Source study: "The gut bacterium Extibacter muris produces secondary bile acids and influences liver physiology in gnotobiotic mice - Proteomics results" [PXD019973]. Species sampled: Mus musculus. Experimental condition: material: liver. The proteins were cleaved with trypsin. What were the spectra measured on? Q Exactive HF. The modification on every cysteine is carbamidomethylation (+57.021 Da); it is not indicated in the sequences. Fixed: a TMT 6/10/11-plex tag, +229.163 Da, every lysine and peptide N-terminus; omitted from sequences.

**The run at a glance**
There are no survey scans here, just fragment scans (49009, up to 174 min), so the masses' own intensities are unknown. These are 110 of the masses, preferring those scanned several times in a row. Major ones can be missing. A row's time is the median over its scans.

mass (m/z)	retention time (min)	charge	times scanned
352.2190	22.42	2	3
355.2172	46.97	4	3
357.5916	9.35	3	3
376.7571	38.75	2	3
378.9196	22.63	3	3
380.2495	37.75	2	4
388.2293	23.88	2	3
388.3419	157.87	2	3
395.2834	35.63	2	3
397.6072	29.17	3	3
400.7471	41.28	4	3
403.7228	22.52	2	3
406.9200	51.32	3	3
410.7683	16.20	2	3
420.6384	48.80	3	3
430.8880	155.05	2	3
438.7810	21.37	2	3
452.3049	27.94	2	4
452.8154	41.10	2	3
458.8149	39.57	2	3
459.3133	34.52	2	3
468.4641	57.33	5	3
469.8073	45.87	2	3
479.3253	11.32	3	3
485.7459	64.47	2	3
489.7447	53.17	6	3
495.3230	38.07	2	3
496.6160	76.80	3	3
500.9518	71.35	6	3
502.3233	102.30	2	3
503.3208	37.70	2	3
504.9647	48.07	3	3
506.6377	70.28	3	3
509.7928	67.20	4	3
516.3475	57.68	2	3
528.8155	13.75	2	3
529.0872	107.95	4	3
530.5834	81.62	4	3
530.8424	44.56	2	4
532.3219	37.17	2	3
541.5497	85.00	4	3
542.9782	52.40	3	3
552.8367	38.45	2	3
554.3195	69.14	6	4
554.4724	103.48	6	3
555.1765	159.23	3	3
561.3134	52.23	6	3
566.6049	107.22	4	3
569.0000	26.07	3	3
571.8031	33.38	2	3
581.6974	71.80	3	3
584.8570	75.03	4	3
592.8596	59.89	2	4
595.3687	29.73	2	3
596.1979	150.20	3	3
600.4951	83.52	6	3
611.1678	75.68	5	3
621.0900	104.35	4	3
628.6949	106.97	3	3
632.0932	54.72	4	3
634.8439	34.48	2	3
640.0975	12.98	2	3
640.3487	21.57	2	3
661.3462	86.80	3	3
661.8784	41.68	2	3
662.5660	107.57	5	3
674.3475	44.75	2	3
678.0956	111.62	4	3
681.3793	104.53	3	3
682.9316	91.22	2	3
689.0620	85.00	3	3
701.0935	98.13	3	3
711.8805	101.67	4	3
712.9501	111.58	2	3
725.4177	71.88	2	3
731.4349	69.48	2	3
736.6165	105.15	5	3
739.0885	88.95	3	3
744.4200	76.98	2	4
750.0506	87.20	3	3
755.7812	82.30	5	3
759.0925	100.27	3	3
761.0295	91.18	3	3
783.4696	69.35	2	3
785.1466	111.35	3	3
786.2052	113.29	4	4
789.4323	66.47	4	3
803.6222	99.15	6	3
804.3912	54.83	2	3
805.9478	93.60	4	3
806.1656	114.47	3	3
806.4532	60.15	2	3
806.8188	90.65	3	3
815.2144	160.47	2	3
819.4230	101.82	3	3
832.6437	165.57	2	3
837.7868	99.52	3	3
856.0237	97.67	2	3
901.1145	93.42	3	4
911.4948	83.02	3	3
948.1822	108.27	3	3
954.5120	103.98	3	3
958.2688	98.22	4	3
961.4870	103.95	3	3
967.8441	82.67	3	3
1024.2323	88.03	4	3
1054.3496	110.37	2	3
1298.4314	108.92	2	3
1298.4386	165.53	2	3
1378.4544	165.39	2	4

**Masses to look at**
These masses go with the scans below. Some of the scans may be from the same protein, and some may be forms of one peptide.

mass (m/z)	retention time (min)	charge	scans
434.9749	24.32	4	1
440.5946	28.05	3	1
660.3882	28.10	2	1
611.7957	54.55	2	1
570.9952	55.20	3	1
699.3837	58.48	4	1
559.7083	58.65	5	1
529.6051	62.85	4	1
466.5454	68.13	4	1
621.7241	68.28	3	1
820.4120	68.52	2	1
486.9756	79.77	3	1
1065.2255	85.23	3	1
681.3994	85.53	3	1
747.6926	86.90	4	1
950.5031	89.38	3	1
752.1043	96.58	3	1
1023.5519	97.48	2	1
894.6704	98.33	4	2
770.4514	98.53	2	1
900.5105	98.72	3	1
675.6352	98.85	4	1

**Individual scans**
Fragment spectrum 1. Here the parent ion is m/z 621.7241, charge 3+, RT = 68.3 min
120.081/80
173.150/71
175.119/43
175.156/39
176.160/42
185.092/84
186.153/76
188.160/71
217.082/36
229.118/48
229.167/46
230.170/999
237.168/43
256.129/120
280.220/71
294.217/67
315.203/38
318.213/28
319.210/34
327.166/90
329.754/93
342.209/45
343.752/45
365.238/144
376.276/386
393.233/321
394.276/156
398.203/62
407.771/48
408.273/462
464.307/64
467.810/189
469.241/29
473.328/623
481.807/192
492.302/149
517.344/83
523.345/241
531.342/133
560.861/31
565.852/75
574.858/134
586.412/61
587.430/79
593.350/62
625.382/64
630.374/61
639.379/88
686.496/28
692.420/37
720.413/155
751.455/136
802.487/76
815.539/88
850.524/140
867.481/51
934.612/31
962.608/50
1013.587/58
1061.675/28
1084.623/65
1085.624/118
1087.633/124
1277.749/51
ID: KVEFVSELPK, 99%
Peak labels:
230.17,intact tag
473.33,y2
408.27,b3 2+
376.28,y1
393.23,y5-NH3 2+
481.81,b4 2+
574.86,b6 2+
531.34,b5 2+
639.38,b7 2+
815.54,b3
120.08,immonium F
587.43,b1
802.49,y5
565.85,b6-H2O 2+
294.22,b1 2+
630.37,b7-H2O 2+
586.41,y3
1277.75,b7
962.61,b4
229.12,int VE
343.75,b2 2+
237.17,y2 2+
217.08,int SE
934.61,a4
1061.68,b5
686.50,b2

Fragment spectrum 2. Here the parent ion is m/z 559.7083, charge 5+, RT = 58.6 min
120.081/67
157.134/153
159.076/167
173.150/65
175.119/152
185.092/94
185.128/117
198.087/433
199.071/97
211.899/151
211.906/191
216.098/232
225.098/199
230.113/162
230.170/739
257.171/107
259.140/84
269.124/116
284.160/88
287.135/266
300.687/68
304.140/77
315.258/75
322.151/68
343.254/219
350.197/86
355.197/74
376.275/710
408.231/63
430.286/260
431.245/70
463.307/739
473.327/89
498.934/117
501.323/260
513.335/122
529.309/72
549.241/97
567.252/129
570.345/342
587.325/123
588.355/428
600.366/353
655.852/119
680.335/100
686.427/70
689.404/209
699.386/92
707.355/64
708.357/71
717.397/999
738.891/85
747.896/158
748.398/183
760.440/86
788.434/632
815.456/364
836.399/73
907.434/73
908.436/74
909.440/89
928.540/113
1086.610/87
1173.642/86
ID: LSASEALGSAALPSHSSAISQHSK, 99%
Peak labels:
717.40,b5
230.17,intact tag
463.31,y2
376.28,y1
788.43,b6
198.09,int SQ-H2O
588.36,b4
815.46,y5
600.37,y3
570.35,b4-H2O
287.14,int GSAA
501.32,b3
430.29,b2
216.10,int SQ
343.25,b1
689.40,a5
225.10,int SH
748.40,y12 2+ iso1
159.08,int SA
230.11,int SAA
747.90,y12 2+
157.13,int AL-CO
567.25,int PSHSSA
587.33,y9 2+
655.85,y10 2+
185.13,int AL
498.93,y12 3+
928.54,y6
185.09,int PS
699.39,b5-H2O
473.33,a3
1086.61,y8
1173.64,y9
760.44,a6
738.89,y12-H2O 2+
304.14,int PSH-H2O
315.26,a1
322.15,int PSH
300.69,y3 2+
408.23,y5 2+

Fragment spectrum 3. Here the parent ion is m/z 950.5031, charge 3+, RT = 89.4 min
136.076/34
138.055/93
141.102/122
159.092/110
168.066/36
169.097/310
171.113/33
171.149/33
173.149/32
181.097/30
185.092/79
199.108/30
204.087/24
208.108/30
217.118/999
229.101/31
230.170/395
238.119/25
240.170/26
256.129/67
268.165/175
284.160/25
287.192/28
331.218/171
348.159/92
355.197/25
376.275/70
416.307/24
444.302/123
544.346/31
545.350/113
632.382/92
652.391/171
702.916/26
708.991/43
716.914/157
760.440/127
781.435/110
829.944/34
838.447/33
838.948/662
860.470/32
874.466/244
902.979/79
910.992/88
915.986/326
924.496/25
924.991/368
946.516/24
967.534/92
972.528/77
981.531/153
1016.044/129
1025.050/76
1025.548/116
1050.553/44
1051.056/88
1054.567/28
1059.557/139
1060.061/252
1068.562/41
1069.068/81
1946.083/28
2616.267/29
ID: TITSQWKEEDATLSSPAVVMPT, 99%
Peak labels:
217.12,y2
838.95,b10 2+
230.17,intact tag
924.99,b12 2+
915.99,b12-H2O 2+
169.10,int PA
1060.06,b15-NH3 2+
874.47,b11 2+
268.17,int PAV
331.22,b1
652.39,b7 2+
716.91,b8 2+
981.53,b13 2+
1059.56,b15-H2O 2+
1016.04,b14-H2O 2+
760.44,b5
444.30,b2
141.10,int PA-CO
1025.55,b14 2+ iso1
545.35,b3
159.09,immonium W
781.44,b9 2+
632.38,b4
348.16,y3
1069.07,b15 2+ iso1
185.09,int SP
972.53,b13-H2O 2+
1025.05,b14 2+
256.13,int SPA
1068.56,b15 2+
829.94,b10-H2O 2+
171.11,int AV
229.10,int MP
544.35,int WK
199.11,y2-H2O
355.20,int SPAV
238.12,int SPA-H2O
946.52,b6
416.31,a2

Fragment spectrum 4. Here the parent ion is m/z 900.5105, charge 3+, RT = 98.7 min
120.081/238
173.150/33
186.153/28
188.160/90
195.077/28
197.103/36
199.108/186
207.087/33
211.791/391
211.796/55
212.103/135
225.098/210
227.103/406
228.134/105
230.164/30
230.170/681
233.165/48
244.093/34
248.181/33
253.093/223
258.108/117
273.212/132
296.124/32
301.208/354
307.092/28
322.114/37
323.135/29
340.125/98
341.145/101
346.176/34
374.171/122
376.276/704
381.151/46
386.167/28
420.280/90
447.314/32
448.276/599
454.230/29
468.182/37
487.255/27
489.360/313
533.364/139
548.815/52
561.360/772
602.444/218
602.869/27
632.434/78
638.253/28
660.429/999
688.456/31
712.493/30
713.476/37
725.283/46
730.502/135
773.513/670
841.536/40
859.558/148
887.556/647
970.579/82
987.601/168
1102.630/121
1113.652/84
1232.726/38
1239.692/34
ID: AFIVLNPEFLSHDQEQLIK, 99%
Peak labels:
660.43,b4
561.36,b3
376.28,y1
230.17,intact tag
773.51,b5
887.56,b6
448.28,b2
227.10,int PE
301.21,b1
489.36,y2
120.08,immonium F
253.09,int HD
602.44,y3
225.10,int SH
199.11,int PE-CO
987.60,y6
859.56,a6
533.36,a3
212.10,int NP
730.50,y4
273.21,a1
374.17,int PEF
1102.63,y7
258.11,int QE
228.13,int LN
341.15,int NPE
340.13,int SHD
420.28,a2
1113.65,b8
970.58,y6-NH3
632.43,a4
381.15,int HDQ
841.54,y5-H2O
322.11,int SHD-H2O
468.18,int SHDQ
713.48,y4-NH3
197.10,int SH-CO
1239.69,y8
244.09,int DQ
207.09,int SH-H2O
712.49,y4-H2O
323.14,int NPE-H2O
454.23,int LNPE
386.17,int QEQ
487.26,int PEFL

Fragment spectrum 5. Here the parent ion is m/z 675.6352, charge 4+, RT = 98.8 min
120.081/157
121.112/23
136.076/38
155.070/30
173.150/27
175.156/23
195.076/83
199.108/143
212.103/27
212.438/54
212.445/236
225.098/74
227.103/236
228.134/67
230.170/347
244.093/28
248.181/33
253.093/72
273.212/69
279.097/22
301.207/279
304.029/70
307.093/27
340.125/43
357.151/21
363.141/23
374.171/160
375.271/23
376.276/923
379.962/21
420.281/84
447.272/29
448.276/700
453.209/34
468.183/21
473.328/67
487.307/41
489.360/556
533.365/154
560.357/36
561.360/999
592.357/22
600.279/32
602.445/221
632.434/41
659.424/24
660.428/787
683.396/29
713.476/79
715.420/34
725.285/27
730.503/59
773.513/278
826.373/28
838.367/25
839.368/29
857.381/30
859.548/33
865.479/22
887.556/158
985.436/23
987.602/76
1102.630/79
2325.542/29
Same neutral mass as scan 4, at another charge and at about the same time. Shared peaks include that scan's b5, b6, y1, y2, y3, y4, y6 and y7.
ID: AFIVLNPEFLSHDQEQLIK, 99%
Peak labels:
561.36,b3
376.28,y1
660.43,b4
448.28,b2
489.36,y2
230.17,intact tag
301.21,b1
773.51,b5
227.10,int PE
602.45,y3
374.17,int PEF
887.56,b6
120.08,immonium F
533.37,a3
199.11,int PE-CO
420.28,a2
713.48,y4-NH3
1102.63,y7
987.60,y6
225.10,int SH
253.09,int HD
273.21,a1
228.13,int LN
730.50,y4
340.13,int SHD
632.43,a4
453.21,int LSHD
859.55,y5
244.09,int DQ
212.10,int NP
468.18,int SHDQ

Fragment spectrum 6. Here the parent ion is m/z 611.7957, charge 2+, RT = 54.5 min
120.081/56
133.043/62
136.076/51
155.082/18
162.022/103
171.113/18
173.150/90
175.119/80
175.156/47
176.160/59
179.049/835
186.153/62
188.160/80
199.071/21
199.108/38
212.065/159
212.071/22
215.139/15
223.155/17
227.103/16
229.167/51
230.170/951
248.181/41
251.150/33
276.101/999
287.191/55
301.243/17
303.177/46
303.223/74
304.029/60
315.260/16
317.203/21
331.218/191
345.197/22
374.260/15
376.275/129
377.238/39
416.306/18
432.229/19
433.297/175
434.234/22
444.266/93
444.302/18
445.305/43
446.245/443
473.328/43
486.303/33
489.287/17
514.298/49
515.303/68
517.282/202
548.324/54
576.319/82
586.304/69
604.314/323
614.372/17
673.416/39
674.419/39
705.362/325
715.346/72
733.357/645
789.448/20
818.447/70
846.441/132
ID: TDASELTPC, 99%
Peak labels:
276.10,y2
230.17,intact tag
179.05,y1
733.36,b5
446.25,b2
705.36,a5
604.31,b4
517.28,b3
331.22,b1
846.44,b6
576.32,a4
303.22,a1
715.35,b5-H2O
818.45,a6
586.30,b4-H2O
133.04,immonium C(cam)
199.11,int TP
171.11,int TP-CO
489.29,a3
215.14,int LT

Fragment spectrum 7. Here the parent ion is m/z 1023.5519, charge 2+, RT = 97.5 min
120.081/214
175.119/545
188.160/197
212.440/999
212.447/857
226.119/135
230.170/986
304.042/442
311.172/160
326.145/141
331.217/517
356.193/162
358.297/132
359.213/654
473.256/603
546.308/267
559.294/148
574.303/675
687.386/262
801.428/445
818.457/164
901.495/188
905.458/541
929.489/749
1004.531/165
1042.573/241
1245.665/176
ID: ENTLNQLVGAAFGAAGQR, 99%
Peak labels:
230.17,intact tag
929.49,b6
574.30,b3
359.21,b1
473.26,b2
175.12,y1
905.46,y10
331.22,a1
801.43,b5
546.31,a3
687.39,b4
1042.57,b7
120.08,immonium F
901.50,a6
1245.67,y13
1004.53,y11
356.19,int LNQ
559.29,y6

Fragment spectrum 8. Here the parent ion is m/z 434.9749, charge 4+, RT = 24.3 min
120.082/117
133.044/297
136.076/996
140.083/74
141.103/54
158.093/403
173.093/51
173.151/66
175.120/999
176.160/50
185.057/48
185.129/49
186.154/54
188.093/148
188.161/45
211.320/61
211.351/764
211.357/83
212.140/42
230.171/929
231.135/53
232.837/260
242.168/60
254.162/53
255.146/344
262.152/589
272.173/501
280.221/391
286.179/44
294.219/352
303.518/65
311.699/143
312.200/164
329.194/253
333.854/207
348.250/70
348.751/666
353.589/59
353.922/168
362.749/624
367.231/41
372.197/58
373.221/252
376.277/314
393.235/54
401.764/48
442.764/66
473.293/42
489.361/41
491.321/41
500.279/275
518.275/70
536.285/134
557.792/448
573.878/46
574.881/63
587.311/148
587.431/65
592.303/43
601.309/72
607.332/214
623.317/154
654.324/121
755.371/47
ID: KHCDDSYTPR, 99%
Peak labels:
175.12,y1
136.08,immonium Y
230.17,intact tag
362.75,b2 2+
272.17,y2
557.79,b5 2+
158.09,y1-NH3
294.22,b1 2+
255.15,y2-NH3
133.04,immonium C(cam)
500.28,b4 2+
373.22,y3
333.85,b4 3+
623.32,y5
536.29,y4
601.31,b6 2+
518.28,y4-H2O
442.76,b3 2+
587.43,b1
242.17,b2 3+
372.20,b5 3+
254.16,y2-H2O
592.30,b6-H2O 2+

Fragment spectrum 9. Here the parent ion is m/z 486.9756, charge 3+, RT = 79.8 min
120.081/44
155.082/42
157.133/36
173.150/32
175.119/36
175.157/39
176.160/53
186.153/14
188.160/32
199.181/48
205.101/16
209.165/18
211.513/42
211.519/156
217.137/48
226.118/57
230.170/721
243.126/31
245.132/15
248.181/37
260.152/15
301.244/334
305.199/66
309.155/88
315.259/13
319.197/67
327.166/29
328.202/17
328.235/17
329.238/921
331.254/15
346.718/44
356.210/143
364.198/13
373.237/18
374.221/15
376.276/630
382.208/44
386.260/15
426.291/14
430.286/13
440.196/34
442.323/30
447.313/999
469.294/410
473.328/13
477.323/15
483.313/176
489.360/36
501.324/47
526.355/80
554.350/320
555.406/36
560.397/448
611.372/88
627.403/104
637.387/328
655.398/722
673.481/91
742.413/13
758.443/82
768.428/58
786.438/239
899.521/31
ID: VPGATMLLAK, 99%
Peak labels:
447.31,y2
329.24,b1
655.40,b5
230.17,intact tag
376.28,y1
560.40,y3
301.24,a1
637.39,b5-H2O
554.35,b4
786.44,b6
483.31,b3
627.40,a5
673.48,y4
758.44,a6
526.36,a4
768.43,b6-H2O
226.12,int PGA
217.14,int ML-CO
155.08,int PG
899.52,b7
327.17,int PGAT
245.13,int ML
426.29,b2
430.29,y2-NH3

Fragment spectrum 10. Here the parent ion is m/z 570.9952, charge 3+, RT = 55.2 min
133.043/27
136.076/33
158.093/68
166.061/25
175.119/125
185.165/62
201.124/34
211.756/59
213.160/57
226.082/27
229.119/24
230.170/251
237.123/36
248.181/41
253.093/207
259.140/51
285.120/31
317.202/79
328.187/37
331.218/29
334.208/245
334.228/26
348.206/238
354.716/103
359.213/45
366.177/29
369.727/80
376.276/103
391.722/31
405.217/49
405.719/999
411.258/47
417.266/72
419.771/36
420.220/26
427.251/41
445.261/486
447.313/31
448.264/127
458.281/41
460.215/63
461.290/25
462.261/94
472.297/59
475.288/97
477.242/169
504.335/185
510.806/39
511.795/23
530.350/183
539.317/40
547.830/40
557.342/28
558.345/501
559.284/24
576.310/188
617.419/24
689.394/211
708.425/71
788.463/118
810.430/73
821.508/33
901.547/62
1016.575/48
ID: SQIHDIVLVGGSTR, 99%
Peak labels:
405.72,b5 2+
558.35,b3
445.26,b2
230.17,intact tag
348.21,b4 2+
689.39,y7
253.09,int HD
576.31,y6
530.35,a3
477.24,y5
175.12,y1
788.46,y8
462.26,b6 2+
317.20,b1
810.43,b5
417.27,a2
158.09,y1-NH3
460.22,y5-NH3
901.55,y9
185.17,int IV-CO
213.16,int IV
259.14,y2-NH3
1016.58,y10
427.25,b2-H2O
328.19,int DIV
201.12,int DI-CO
366.18,int IHD
420.22,y4
559.28,y6-NH3
229.12,int DI
511.80,b7 2+
Likely also present: EIVHIQAGQCGNQIGAK [z=4] - y1 376.28, y2 447.31, b2 472.30, y3 504.34, y4 617.42, b4 708.43, b5 821.51

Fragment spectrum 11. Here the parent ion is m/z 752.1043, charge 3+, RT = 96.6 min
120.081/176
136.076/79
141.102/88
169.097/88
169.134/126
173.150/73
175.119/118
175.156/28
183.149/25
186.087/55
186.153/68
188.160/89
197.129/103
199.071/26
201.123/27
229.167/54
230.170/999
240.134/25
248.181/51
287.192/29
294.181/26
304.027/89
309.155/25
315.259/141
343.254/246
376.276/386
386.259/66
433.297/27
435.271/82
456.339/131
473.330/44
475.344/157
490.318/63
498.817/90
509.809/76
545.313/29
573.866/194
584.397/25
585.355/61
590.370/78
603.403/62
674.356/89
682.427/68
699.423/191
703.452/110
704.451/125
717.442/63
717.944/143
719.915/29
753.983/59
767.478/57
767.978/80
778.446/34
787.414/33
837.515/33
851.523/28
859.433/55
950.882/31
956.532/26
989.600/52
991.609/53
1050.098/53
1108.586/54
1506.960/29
ID: LLQDFFN[Deamidated]GKELNK, 98%
Peak labels:
230.17,intact tag
376.28,y1
343.25,b1
573.87,y6 2+
699.42,b4
120.08,immonium F
315.26,a1
456.34,b2
490.32,y2
603.40,y3
1108.59,b7
778.45,y9 2+
956.53,y12 2+
584.40,b3

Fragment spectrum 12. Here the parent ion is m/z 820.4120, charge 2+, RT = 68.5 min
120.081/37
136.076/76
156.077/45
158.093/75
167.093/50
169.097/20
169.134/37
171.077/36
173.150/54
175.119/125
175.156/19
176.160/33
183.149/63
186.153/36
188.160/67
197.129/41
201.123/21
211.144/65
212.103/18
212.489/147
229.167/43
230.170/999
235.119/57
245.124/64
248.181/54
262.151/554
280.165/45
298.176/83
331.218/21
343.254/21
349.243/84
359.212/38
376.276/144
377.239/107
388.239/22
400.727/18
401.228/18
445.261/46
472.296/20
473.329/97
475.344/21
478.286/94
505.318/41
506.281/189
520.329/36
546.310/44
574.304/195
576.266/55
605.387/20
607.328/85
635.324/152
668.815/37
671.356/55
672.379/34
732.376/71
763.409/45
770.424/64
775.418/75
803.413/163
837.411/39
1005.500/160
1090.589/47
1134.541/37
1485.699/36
ID: FEEPAPLSYDSR, 99%
Peak labels:
230.17,intact tag
262.15,y2
506.28,b2
803.41,b5
1005.50,y9
635.32,b3
175.12,y1
377.24,b1
478.29,a2
607.33,a3
349.24,a1
298.18,int PLS
136.08,immonium Y
158.09,y1-NH3
775.42,a5
732.38,b4
245.12,y2-NH3
576.27,int PLSYD
280.17,int PLS-H2O
837.41,y7
120.08,immonium F
1134.54,y10

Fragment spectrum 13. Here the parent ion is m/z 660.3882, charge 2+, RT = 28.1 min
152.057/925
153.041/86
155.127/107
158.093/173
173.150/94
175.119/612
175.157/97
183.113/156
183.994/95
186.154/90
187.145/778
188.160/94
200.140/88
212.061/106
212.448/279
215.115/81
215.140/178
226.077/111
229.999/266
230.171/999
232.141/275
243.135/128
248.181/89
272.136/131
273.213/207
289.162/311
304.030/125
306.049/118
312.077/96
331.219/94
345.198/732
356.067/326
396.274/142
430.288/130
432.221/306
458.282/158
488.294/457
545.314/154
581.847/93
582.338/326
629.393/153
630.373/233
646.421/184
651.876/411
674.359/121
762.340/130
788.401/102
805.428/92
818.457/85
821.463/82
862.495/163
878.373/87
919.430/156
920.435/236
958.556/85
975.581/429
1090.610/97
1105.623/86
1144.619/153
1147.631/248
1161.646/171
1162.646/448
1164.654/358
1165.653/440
ID: DISENKR, 98%
Peak labels:
230.17,intact tag
345.20,b1
175.12,y1
488.29,y6 2+
975.58,y6
651.88,precursor-NH3 2+
646.42,y3
158.09,y1-NH3
862.50,y5
458.28,b2
545.31,b3
629.39,y3-NH3
430.29,a2
674.36,b4
788.40,b5
958.56,y6-NH3

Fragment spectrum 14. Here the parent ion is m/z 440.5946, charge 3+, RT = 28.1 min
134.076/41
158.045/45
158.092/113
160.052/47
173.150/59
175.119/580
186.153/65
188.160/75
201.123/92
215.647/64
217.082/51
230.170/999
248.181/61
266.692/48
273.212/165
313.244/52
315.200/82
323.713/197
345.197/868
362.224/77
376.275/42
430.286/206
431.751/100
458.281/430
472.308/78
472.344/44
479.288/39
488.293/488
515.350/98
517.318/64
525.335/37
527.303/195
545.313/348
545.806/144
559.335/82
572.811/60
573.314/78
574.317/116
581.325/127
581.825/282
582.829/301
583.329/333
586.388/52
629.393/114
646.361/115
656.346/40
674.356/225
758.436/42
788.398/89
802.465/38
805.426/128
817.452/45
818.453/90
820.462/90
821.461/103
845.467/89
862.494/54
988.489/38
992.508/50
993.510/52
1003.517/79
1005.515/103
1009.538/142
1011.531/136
Same neutral mass as scan 13, at another charge and at about the same time. Shared peaks include that scan's b1, b2, b3, b4, b5, y1, y5 and y6 2+.
ID: DISENKR, 99%
Peak labels:
230.17,intact tag
345.20,b1
175.12,y1
488.29,y6 2+
458.28,b2
545.31,b3
674.36,b4
430.29,a2
323.71,y3 2+
527.30,b3-H2O
646.36,a4
629.39,y3-NH3
158.09,y1-NH3
431.75,y5 2+
515.35,y2-NH3
201.12,int IS
788.40,b5
845.47,y5-NH3
315.20,y3-NH3 2+
472.31,int NK
517.32,a3
862.49,y5
217.08,int SE
266.69,y2 2+
758.44,y4-NH3
656.35,b4-H2O
479.29,y6-H2O 2+

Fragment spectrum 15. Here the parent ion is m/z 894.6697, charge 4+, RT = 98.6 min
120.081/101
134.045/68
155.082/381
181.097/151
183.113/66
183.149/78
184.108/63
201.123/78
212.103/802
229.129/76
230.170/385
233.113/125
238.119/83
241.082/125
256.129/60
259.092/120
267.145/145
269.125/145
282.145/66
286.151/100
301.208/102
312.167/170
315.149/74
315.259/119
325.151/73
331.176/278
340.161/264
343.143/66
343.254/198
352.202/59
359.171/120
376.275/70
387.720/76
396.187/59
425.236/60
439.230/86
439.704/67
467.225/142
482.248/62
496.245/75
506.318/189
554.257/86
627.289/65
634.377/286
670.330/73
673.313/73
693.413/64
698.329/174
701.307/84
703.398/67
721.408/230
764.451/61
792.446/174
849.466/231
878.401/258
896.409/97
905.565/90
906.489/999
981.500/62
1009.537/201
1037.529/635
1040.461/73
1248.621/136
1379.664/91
ID: LYQSAGGMPGGMPGGFPGGGAPPSGGASSGPTIEEVD, 90%
Peak labels:
906.49,b7
212.10,int PGG
1037.53,b8
230.17,intact tag
634.38,b3
340.16,int PGGGA
849.47,b6
721.41,b4
1009.54,a8
343.25,b1
506.32,b2
792.45,b5
269.13,int PGGG
467.23,int PPSGGA
1248.62,b11
233.11,y2
359.17,int PGGF
315.26,a1
120.08,immonium F
1379.66,b12
238.12,int GPT-H2O
134.05,y1
703.40,b4-H2O
343.14,int GGMP
282.15,int PPS
693.41,a4
764.45,a5
256.13,int GPT
396.19,int PPSGG

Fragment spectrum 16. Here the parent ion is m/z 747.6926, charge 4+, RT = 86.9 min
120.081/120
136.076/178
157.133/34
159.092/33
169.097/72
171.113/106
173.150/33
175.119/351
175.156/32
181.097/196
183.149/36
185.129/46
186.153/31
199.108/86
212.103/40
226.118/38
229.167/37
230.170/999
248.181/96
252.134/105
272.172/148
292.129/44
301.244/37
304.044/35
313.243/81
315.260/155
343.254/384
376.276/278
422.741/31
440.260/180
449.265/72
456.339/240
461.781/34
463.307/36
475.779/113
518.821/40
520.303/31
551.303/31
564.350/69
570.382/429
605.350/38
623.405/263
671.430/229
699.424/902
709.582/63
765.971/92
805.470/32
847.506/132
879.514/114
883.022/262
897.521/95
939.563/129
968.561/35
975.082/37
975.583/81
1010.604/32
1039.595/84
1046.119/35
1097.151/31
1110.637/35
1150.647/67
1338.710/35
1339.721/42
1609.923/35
ID: IINEPTAAAIAYGLDKKVGAER, 99%
Peak labels:
230.17,intact tag
699.42,b4
570.38,b3
343.25,b1
175.12,y1
623.41,y7 2+
883.02,y12 2+
456.34,b2
671.43,a4
181.10,int PT-H2O
136.08,immonium Y
315.26,a1
847.51,y11 2+
939.56,y13 2+
879.51,b6-H2O
171.11,int GL
897.52,b6
765.97,y10 2+
199.11,int PT
1039.60,b8
975.58,y14 2+ iso1
185.13,int AI
292.13,int AYG
605.35,y19 4+
975.08,y14 2+
1609.92,b14-H2O
968.56,b7
1110.64,b9
1046.12,y16 2+
157.13,int AI-CO
1010.60,y15 2+

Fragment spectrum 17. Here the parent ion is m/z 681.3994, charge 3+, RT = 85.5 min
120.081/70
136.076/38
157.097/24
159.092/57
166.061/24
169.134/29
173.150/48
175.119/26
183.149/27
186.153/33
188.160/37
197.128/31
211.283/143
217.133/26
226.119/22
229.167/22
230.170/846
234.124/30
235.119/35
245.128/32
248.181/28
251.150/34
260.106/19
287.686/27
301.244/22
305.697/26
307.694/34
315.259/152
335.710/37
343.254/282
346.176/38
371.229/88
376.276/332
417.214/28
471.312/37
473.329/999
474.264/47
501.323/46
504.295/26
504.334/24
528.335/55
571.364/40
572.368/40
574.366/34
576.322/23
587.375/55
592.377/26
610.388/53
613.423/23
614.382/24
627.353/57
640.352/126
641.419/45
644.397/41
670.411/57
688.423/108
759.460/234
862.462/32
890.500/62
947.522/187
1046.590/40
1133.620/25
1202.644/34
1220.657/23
ID: LPFTAMGVSSVIHPK, 99%
Peak labels:
473.33,y2
230.17,intact tag
376.28,y1
343.25,b1
759.46,b5
947.52,b7
315.26,a1
688.42,b4
120.08,immonium F
890.50,b6
670.41,b4-H2O
587.38,b3
610.39,y3
1046.59,b8
346.18,int PFT
235.12,int HP
251.15,int IH
1202.64,b10-H2O
245.13,int PF
417.21,int PFTA
217.13,int PF-CO
592.38,y3-H2O
305.70,y3 2+
1133.62,b9
157.10,int GV
1220.66,b10
260.11,int AMG

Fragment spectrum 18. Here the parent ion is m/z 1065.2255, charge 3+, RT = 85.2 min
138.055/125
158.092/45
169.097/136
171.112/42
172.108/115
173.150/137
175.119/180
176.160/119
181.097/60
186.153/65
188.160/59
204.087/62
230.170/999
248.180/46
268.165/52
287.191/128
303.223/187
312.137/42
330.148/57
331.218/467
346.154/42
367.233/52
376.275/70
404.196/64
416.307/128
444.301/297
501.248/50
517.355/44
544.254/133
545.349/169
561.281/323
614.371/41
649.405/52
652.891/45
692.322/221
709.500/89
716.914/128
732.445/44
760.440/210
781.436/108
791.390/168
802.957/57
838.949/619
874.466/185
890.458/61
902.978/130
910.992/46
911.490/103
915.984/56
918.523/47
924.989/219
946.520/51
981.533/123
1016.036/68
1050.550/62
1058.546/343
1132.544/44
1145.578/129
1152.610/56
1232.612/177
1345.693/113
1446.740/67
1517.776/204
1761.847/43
Against scan 3, this peptide measures about 344.17 Da heavier. Shared peaks include that scan's b5, b6, b8 2+, b9 2+, b10 2+, b11 2+, b12 2+ and b13 2+. Shifted by that mass: that scan's y2 to 561.28 (y5 here), y3 to 692.32 (y6 here).
ID: TITSQWKEEDATLSSPAVVMPTMGR, 99%
Peak labels:
230.17,intact tag
838.95,b10 2+
331.22,b1
1058.55,y10
561.28,y5
444.30,b2
692.32,y6
924.99,b12 2+
760.44,b5
1517.78,y15
303.22,a1
874.47,b11 2+
175.12,y1
1232.61,y12
545.35,b3
791.39,y7
169.10,int PA
544.25,y5-NH3
1145.58,y11
716.91,b8 2+
416.31,a2
981.53,b13 2+
1345.69,y13
781.44,b9 2+
1016.04,b14-H2O 2+
1446.74,y14
890.46,y8
330.15,int MPT
1152.61,b17 2+
915.98,b12-H2O 2+
367.23,int PAVV
268.17,int PAV
946.52,b6
918.52,a6
158.09,y1-NH3
517.36,a3
732.45,a5
1761.85,y17
171.11,int AV
346.15,y3-NH3
312.14,int MPT-H2O
614.37,b4-H2O

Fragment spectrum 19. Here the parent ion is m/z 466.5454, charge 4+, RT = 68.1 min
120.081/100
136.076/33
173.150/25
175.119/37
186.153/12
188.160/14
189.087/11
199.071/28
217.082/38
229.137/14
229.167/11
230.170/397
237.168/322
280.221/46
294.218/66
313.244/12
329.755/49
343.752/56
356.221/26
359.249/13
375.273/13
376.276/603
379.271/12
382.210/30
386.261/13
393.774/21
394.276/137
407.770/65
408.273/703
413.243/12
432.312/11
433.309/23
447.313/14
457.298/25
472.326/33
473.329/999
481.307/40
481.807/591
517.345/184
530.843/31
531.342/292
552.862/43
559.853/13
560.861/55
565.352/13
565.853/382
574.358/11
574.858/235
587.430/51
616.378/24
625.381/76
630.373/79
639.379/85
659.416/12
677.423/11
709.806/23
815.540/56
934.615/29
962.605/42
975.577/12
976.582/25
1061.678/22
The same neutral mass as scan 1, in a different charge state and at about the same time. Recurring here: scan 1's b4 2+, b5, b5 2+, b6 2+, b7 2+, y1, y2 and y2 2+.
ID: KVEFVSELPK, 99%
Peak labels:
473.33,y2
408.27,b3 2+
376.28,y1
481.81,b4 2+
230.17,intact tag
565.85,b6-H2O 2+
237.17,y2 2+
531.34,b5 2+
574.86,b6 2+
120.08,immonium F
639.38,b7 2+
630.37,b7-H2O 2+
294.22,b1 2+
343.75,b2 2+
815.54,b3
587.43,b1
962.61,b4
217.08,int SE
934.62,a4
199.07,int SE-H2O
1061.68,b5
359.25,y1-NH3
189.09,int SE-CO

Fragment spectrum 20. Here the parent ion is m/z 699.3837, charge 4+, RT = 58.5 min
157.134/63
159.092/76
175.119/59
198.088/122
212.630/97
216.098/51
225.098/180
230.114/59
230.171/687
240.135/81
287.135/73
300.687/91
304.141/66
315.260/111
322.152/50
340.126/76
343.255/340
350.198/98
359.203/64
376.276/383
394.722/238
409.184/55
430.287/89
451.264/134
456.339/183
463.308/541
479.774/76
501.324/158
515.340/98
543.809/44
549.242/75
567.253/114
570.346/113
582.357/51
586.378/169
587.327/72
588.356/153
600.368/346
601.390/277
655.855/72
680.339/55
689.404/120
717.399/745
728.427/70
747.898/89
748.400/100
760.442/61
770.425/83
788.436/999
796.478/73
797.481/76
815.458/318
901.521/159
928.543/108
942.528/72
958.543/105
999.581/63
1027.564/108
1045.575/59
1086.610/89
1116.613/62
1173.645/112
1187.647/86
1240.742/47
The same neutral mass as scan 2, in a different charge state and at about the same time. The peaks in common include scan 2's y3 2+, y5, y6, y8, y9, y9 2+, y10 2+ and y12 2+.
ID: LSASEALGSAALPSHSSAISQHSK, 99%
Peak labels:
788.44,b6
717.40,b5
230.17,intact tag
463.31,y2
376.28,y1
600.37,y3
343.26,b1
815.46,y5
225.10,int SH
901.52,b7
501.32,b3
588.36,b4
198.09,int SQ-H2O
689.40,a5
567.25,int PSHSSA
570.35,b4-H2O
1173.65,y9
315.26,a1
928.54,y6
1027.56,b9-H2O
958.54,b8
748.40,y12 2+ iso1
300.69,y3 2+
747.90,y12 2+
430.29,b2
1086.61,y8
1187.65,b11
770.43,b6-H2O
287.14,int GSAA
655.86,y10 2+
587.33,y9 2+
728.43,y4
304.14,int PSH-H2O
999.58,y7
1116.61,b10
760.44,a6
230.11,int SAA
1045.58,b9
409.18,int PSHS
216.10,int SQ
582.36,y3-H2O
322.15,int PSH
543.81,y8 2+

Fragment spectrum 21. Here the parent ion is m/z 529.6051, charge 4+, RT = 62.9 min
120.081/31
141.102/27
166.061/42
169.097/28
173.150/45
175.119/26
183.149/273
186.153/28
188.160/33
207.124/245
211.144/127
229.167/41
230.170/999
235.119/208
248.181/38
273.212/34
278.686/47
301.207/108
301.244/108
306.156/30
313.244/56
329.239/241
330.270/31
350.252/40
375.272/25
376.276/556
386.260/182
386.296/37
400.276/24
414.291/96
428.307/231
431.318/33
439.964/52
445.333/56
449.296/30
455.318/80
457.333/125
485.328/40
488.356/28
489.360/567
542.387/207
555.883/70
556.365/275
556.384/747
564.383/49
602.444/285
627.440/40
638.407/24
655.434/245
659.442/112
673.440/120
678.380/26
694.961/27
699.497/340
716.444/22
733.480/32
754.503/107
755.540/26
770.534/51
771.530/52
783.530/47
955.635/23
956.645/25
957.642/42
ID: VVQVVKPHAPLIK, 99%
Peak labels:
230.17,intact tag
556.38,b6 2+
489.36,y2
376.28,y1
699.50,y4
602.44,y3
556.37,b3
183.15,int PL-CO
655.43,b4
207.12,int PH-CO
329.24,b1
428.31,b2
235.12,int PH
211.14,int PL
457.33,int VK
673.44,b8 2+
301.24,a1
754.50,b5
455.32,int KP
770.53,y5
627.44,a4
350.25,y4 2+
306.16,int PHA
449.30,b8 3+
169.10,int AP
141.10,int AP-CO
638.41,b4-NH3

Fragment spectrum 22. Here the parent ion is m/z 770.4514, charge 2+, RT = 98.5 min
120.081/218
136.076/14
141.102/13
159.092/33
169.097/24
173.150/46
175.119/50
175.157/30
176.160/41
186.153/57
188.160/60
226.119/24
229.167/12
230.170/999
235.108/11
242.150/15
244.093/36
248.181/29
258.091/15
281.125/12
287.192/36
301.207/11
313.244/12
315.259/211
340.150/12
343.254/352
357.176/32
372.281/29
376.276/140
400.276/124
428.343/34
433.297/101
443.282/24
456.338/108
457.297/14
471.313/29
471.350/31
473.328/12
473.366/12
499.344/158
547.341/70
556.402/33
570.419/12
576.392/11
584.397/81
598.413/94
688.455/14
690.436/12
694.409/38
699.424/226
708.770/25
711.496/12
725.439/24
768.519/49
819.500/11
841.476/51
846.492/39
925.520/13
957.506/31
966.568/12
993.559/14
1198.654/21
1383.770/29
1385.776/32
Against scan 11, this peptide measures about 714.40 Da lighter. The peaks in common include scan 11's b1, b2, b3, b4 and y1.
ID: LLQDFFNGK, 99%
Peak labels:
230.17,intact tag
343.25,b1
699.42,b4
120.08,immonium F
315.26,a1
376.28,y1
456.34,b2
433.30,y2
584.40,b3
547.34,y3
841.48,y5
846.49,b5
694.41,y4
244.09,int QD
428.34,a2
556.40,a3
357.18,int LQD
242.15,int LQ
993.56,b6

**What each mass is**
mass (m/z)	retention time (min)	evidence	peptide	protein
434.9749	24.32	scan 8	KHCDDSYTPR	Cpox
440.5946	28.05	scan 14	DISENKR	Hspa8
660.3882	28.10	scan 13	DISENKR	Hspa8
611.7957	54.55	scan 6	TDASELTPC	Apoh
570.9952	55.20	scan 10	SQIHDIVLVGGSTR	Hspa8
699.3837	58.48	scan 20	LSASEALGSAALPSHSSAISQHSK	Kgd4
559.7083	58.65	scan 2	LSASEALGSAALPSHSSAISQHSK	Kgd4
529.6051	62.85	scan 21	VVQVVKPHAPLIK	Kgd4
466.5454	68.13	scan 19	KVEFVSELPK	Acsm1
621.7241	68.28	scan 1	KVEFVSELPK	Acsm1
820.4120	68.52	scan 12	FEEPAPLSYDSR	Tjp1
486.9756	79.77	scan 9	VPGATMLLAK	Aldh6a1
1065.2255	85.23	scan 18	TITSQWKEEDATLSSPAVVMPTMGR	Aldh6a1
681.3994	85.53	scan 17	LPFTAMGVSSVIHPK	Cpox
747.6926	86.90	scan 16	IINEPTAAAIAYGLDKKVGAER	Hspa8
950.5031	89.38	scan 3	TITSQWKEEDATLSSPAVVMPT	Aldh6a1
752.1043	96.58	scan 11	LLQDFFN[Deamidated]GKELNK	Hspa8 (or a close relative)
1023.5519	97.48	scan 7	ENTLNQLVGAAFGAAGQR	Aldh6a1
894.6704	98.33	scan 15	LYQSAGGMPGGMPGGFPGGGAPPSGGASSGPTIEEVD	Hspa8
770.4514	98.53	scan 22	LLQDFFNGK	Hspa8 (or a close relative)
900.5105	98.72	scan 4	AFIVLNPEFLSHDQEQLIK	Acsm1
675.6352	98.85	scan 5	AFIVLNPEFLSHDQEQLIK	Acsm1

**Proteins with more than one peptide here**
- Scans 1, 4, 5 and 19: 2 peptides of Acyl-coenzyme A synthetase ACSM1, mitochondrial (Acsm1, Q91VA0). These scans cover residues 509-527 and 545-554 of its 573 residues.
- Scans 2, 20 and 21: 2 peptides of Alpha-ketoglutarate dehydrogenase component 4 (Kgd4, Q9CQX8). These scans cover residues 11-23 and 33-56 of its 102 residues.
- Scans 3, 7, 9 and 18: 4 peptides of Methylmalonate-semialdehyde/malonate-semialdehyde dehydrogenase [acylating], mitochondrial (Aldh6a1, Q9EQ20). These scans cover residues 214-223, 299-316 and 511-535 of its 535 residues.
- Scans 8 and 17: 2 peptides of Oxygen-dependent coproporphyrinogen-III oxidase, mitochondrial (Cpox, P36552). These scans cover residues 225-239 and 360-369 of its 443 residues.
- Scans 10, 11, 13, 14, 15, 16 and 22: 6 peptides of Heat shock cognate 71 kDa protein (Hspa8, P63017). These scans cover residues 172-193, 252-258, 329-342, 349-361 and 610-646 of its 646 residues. 2 of the peptides could also come from a close relative.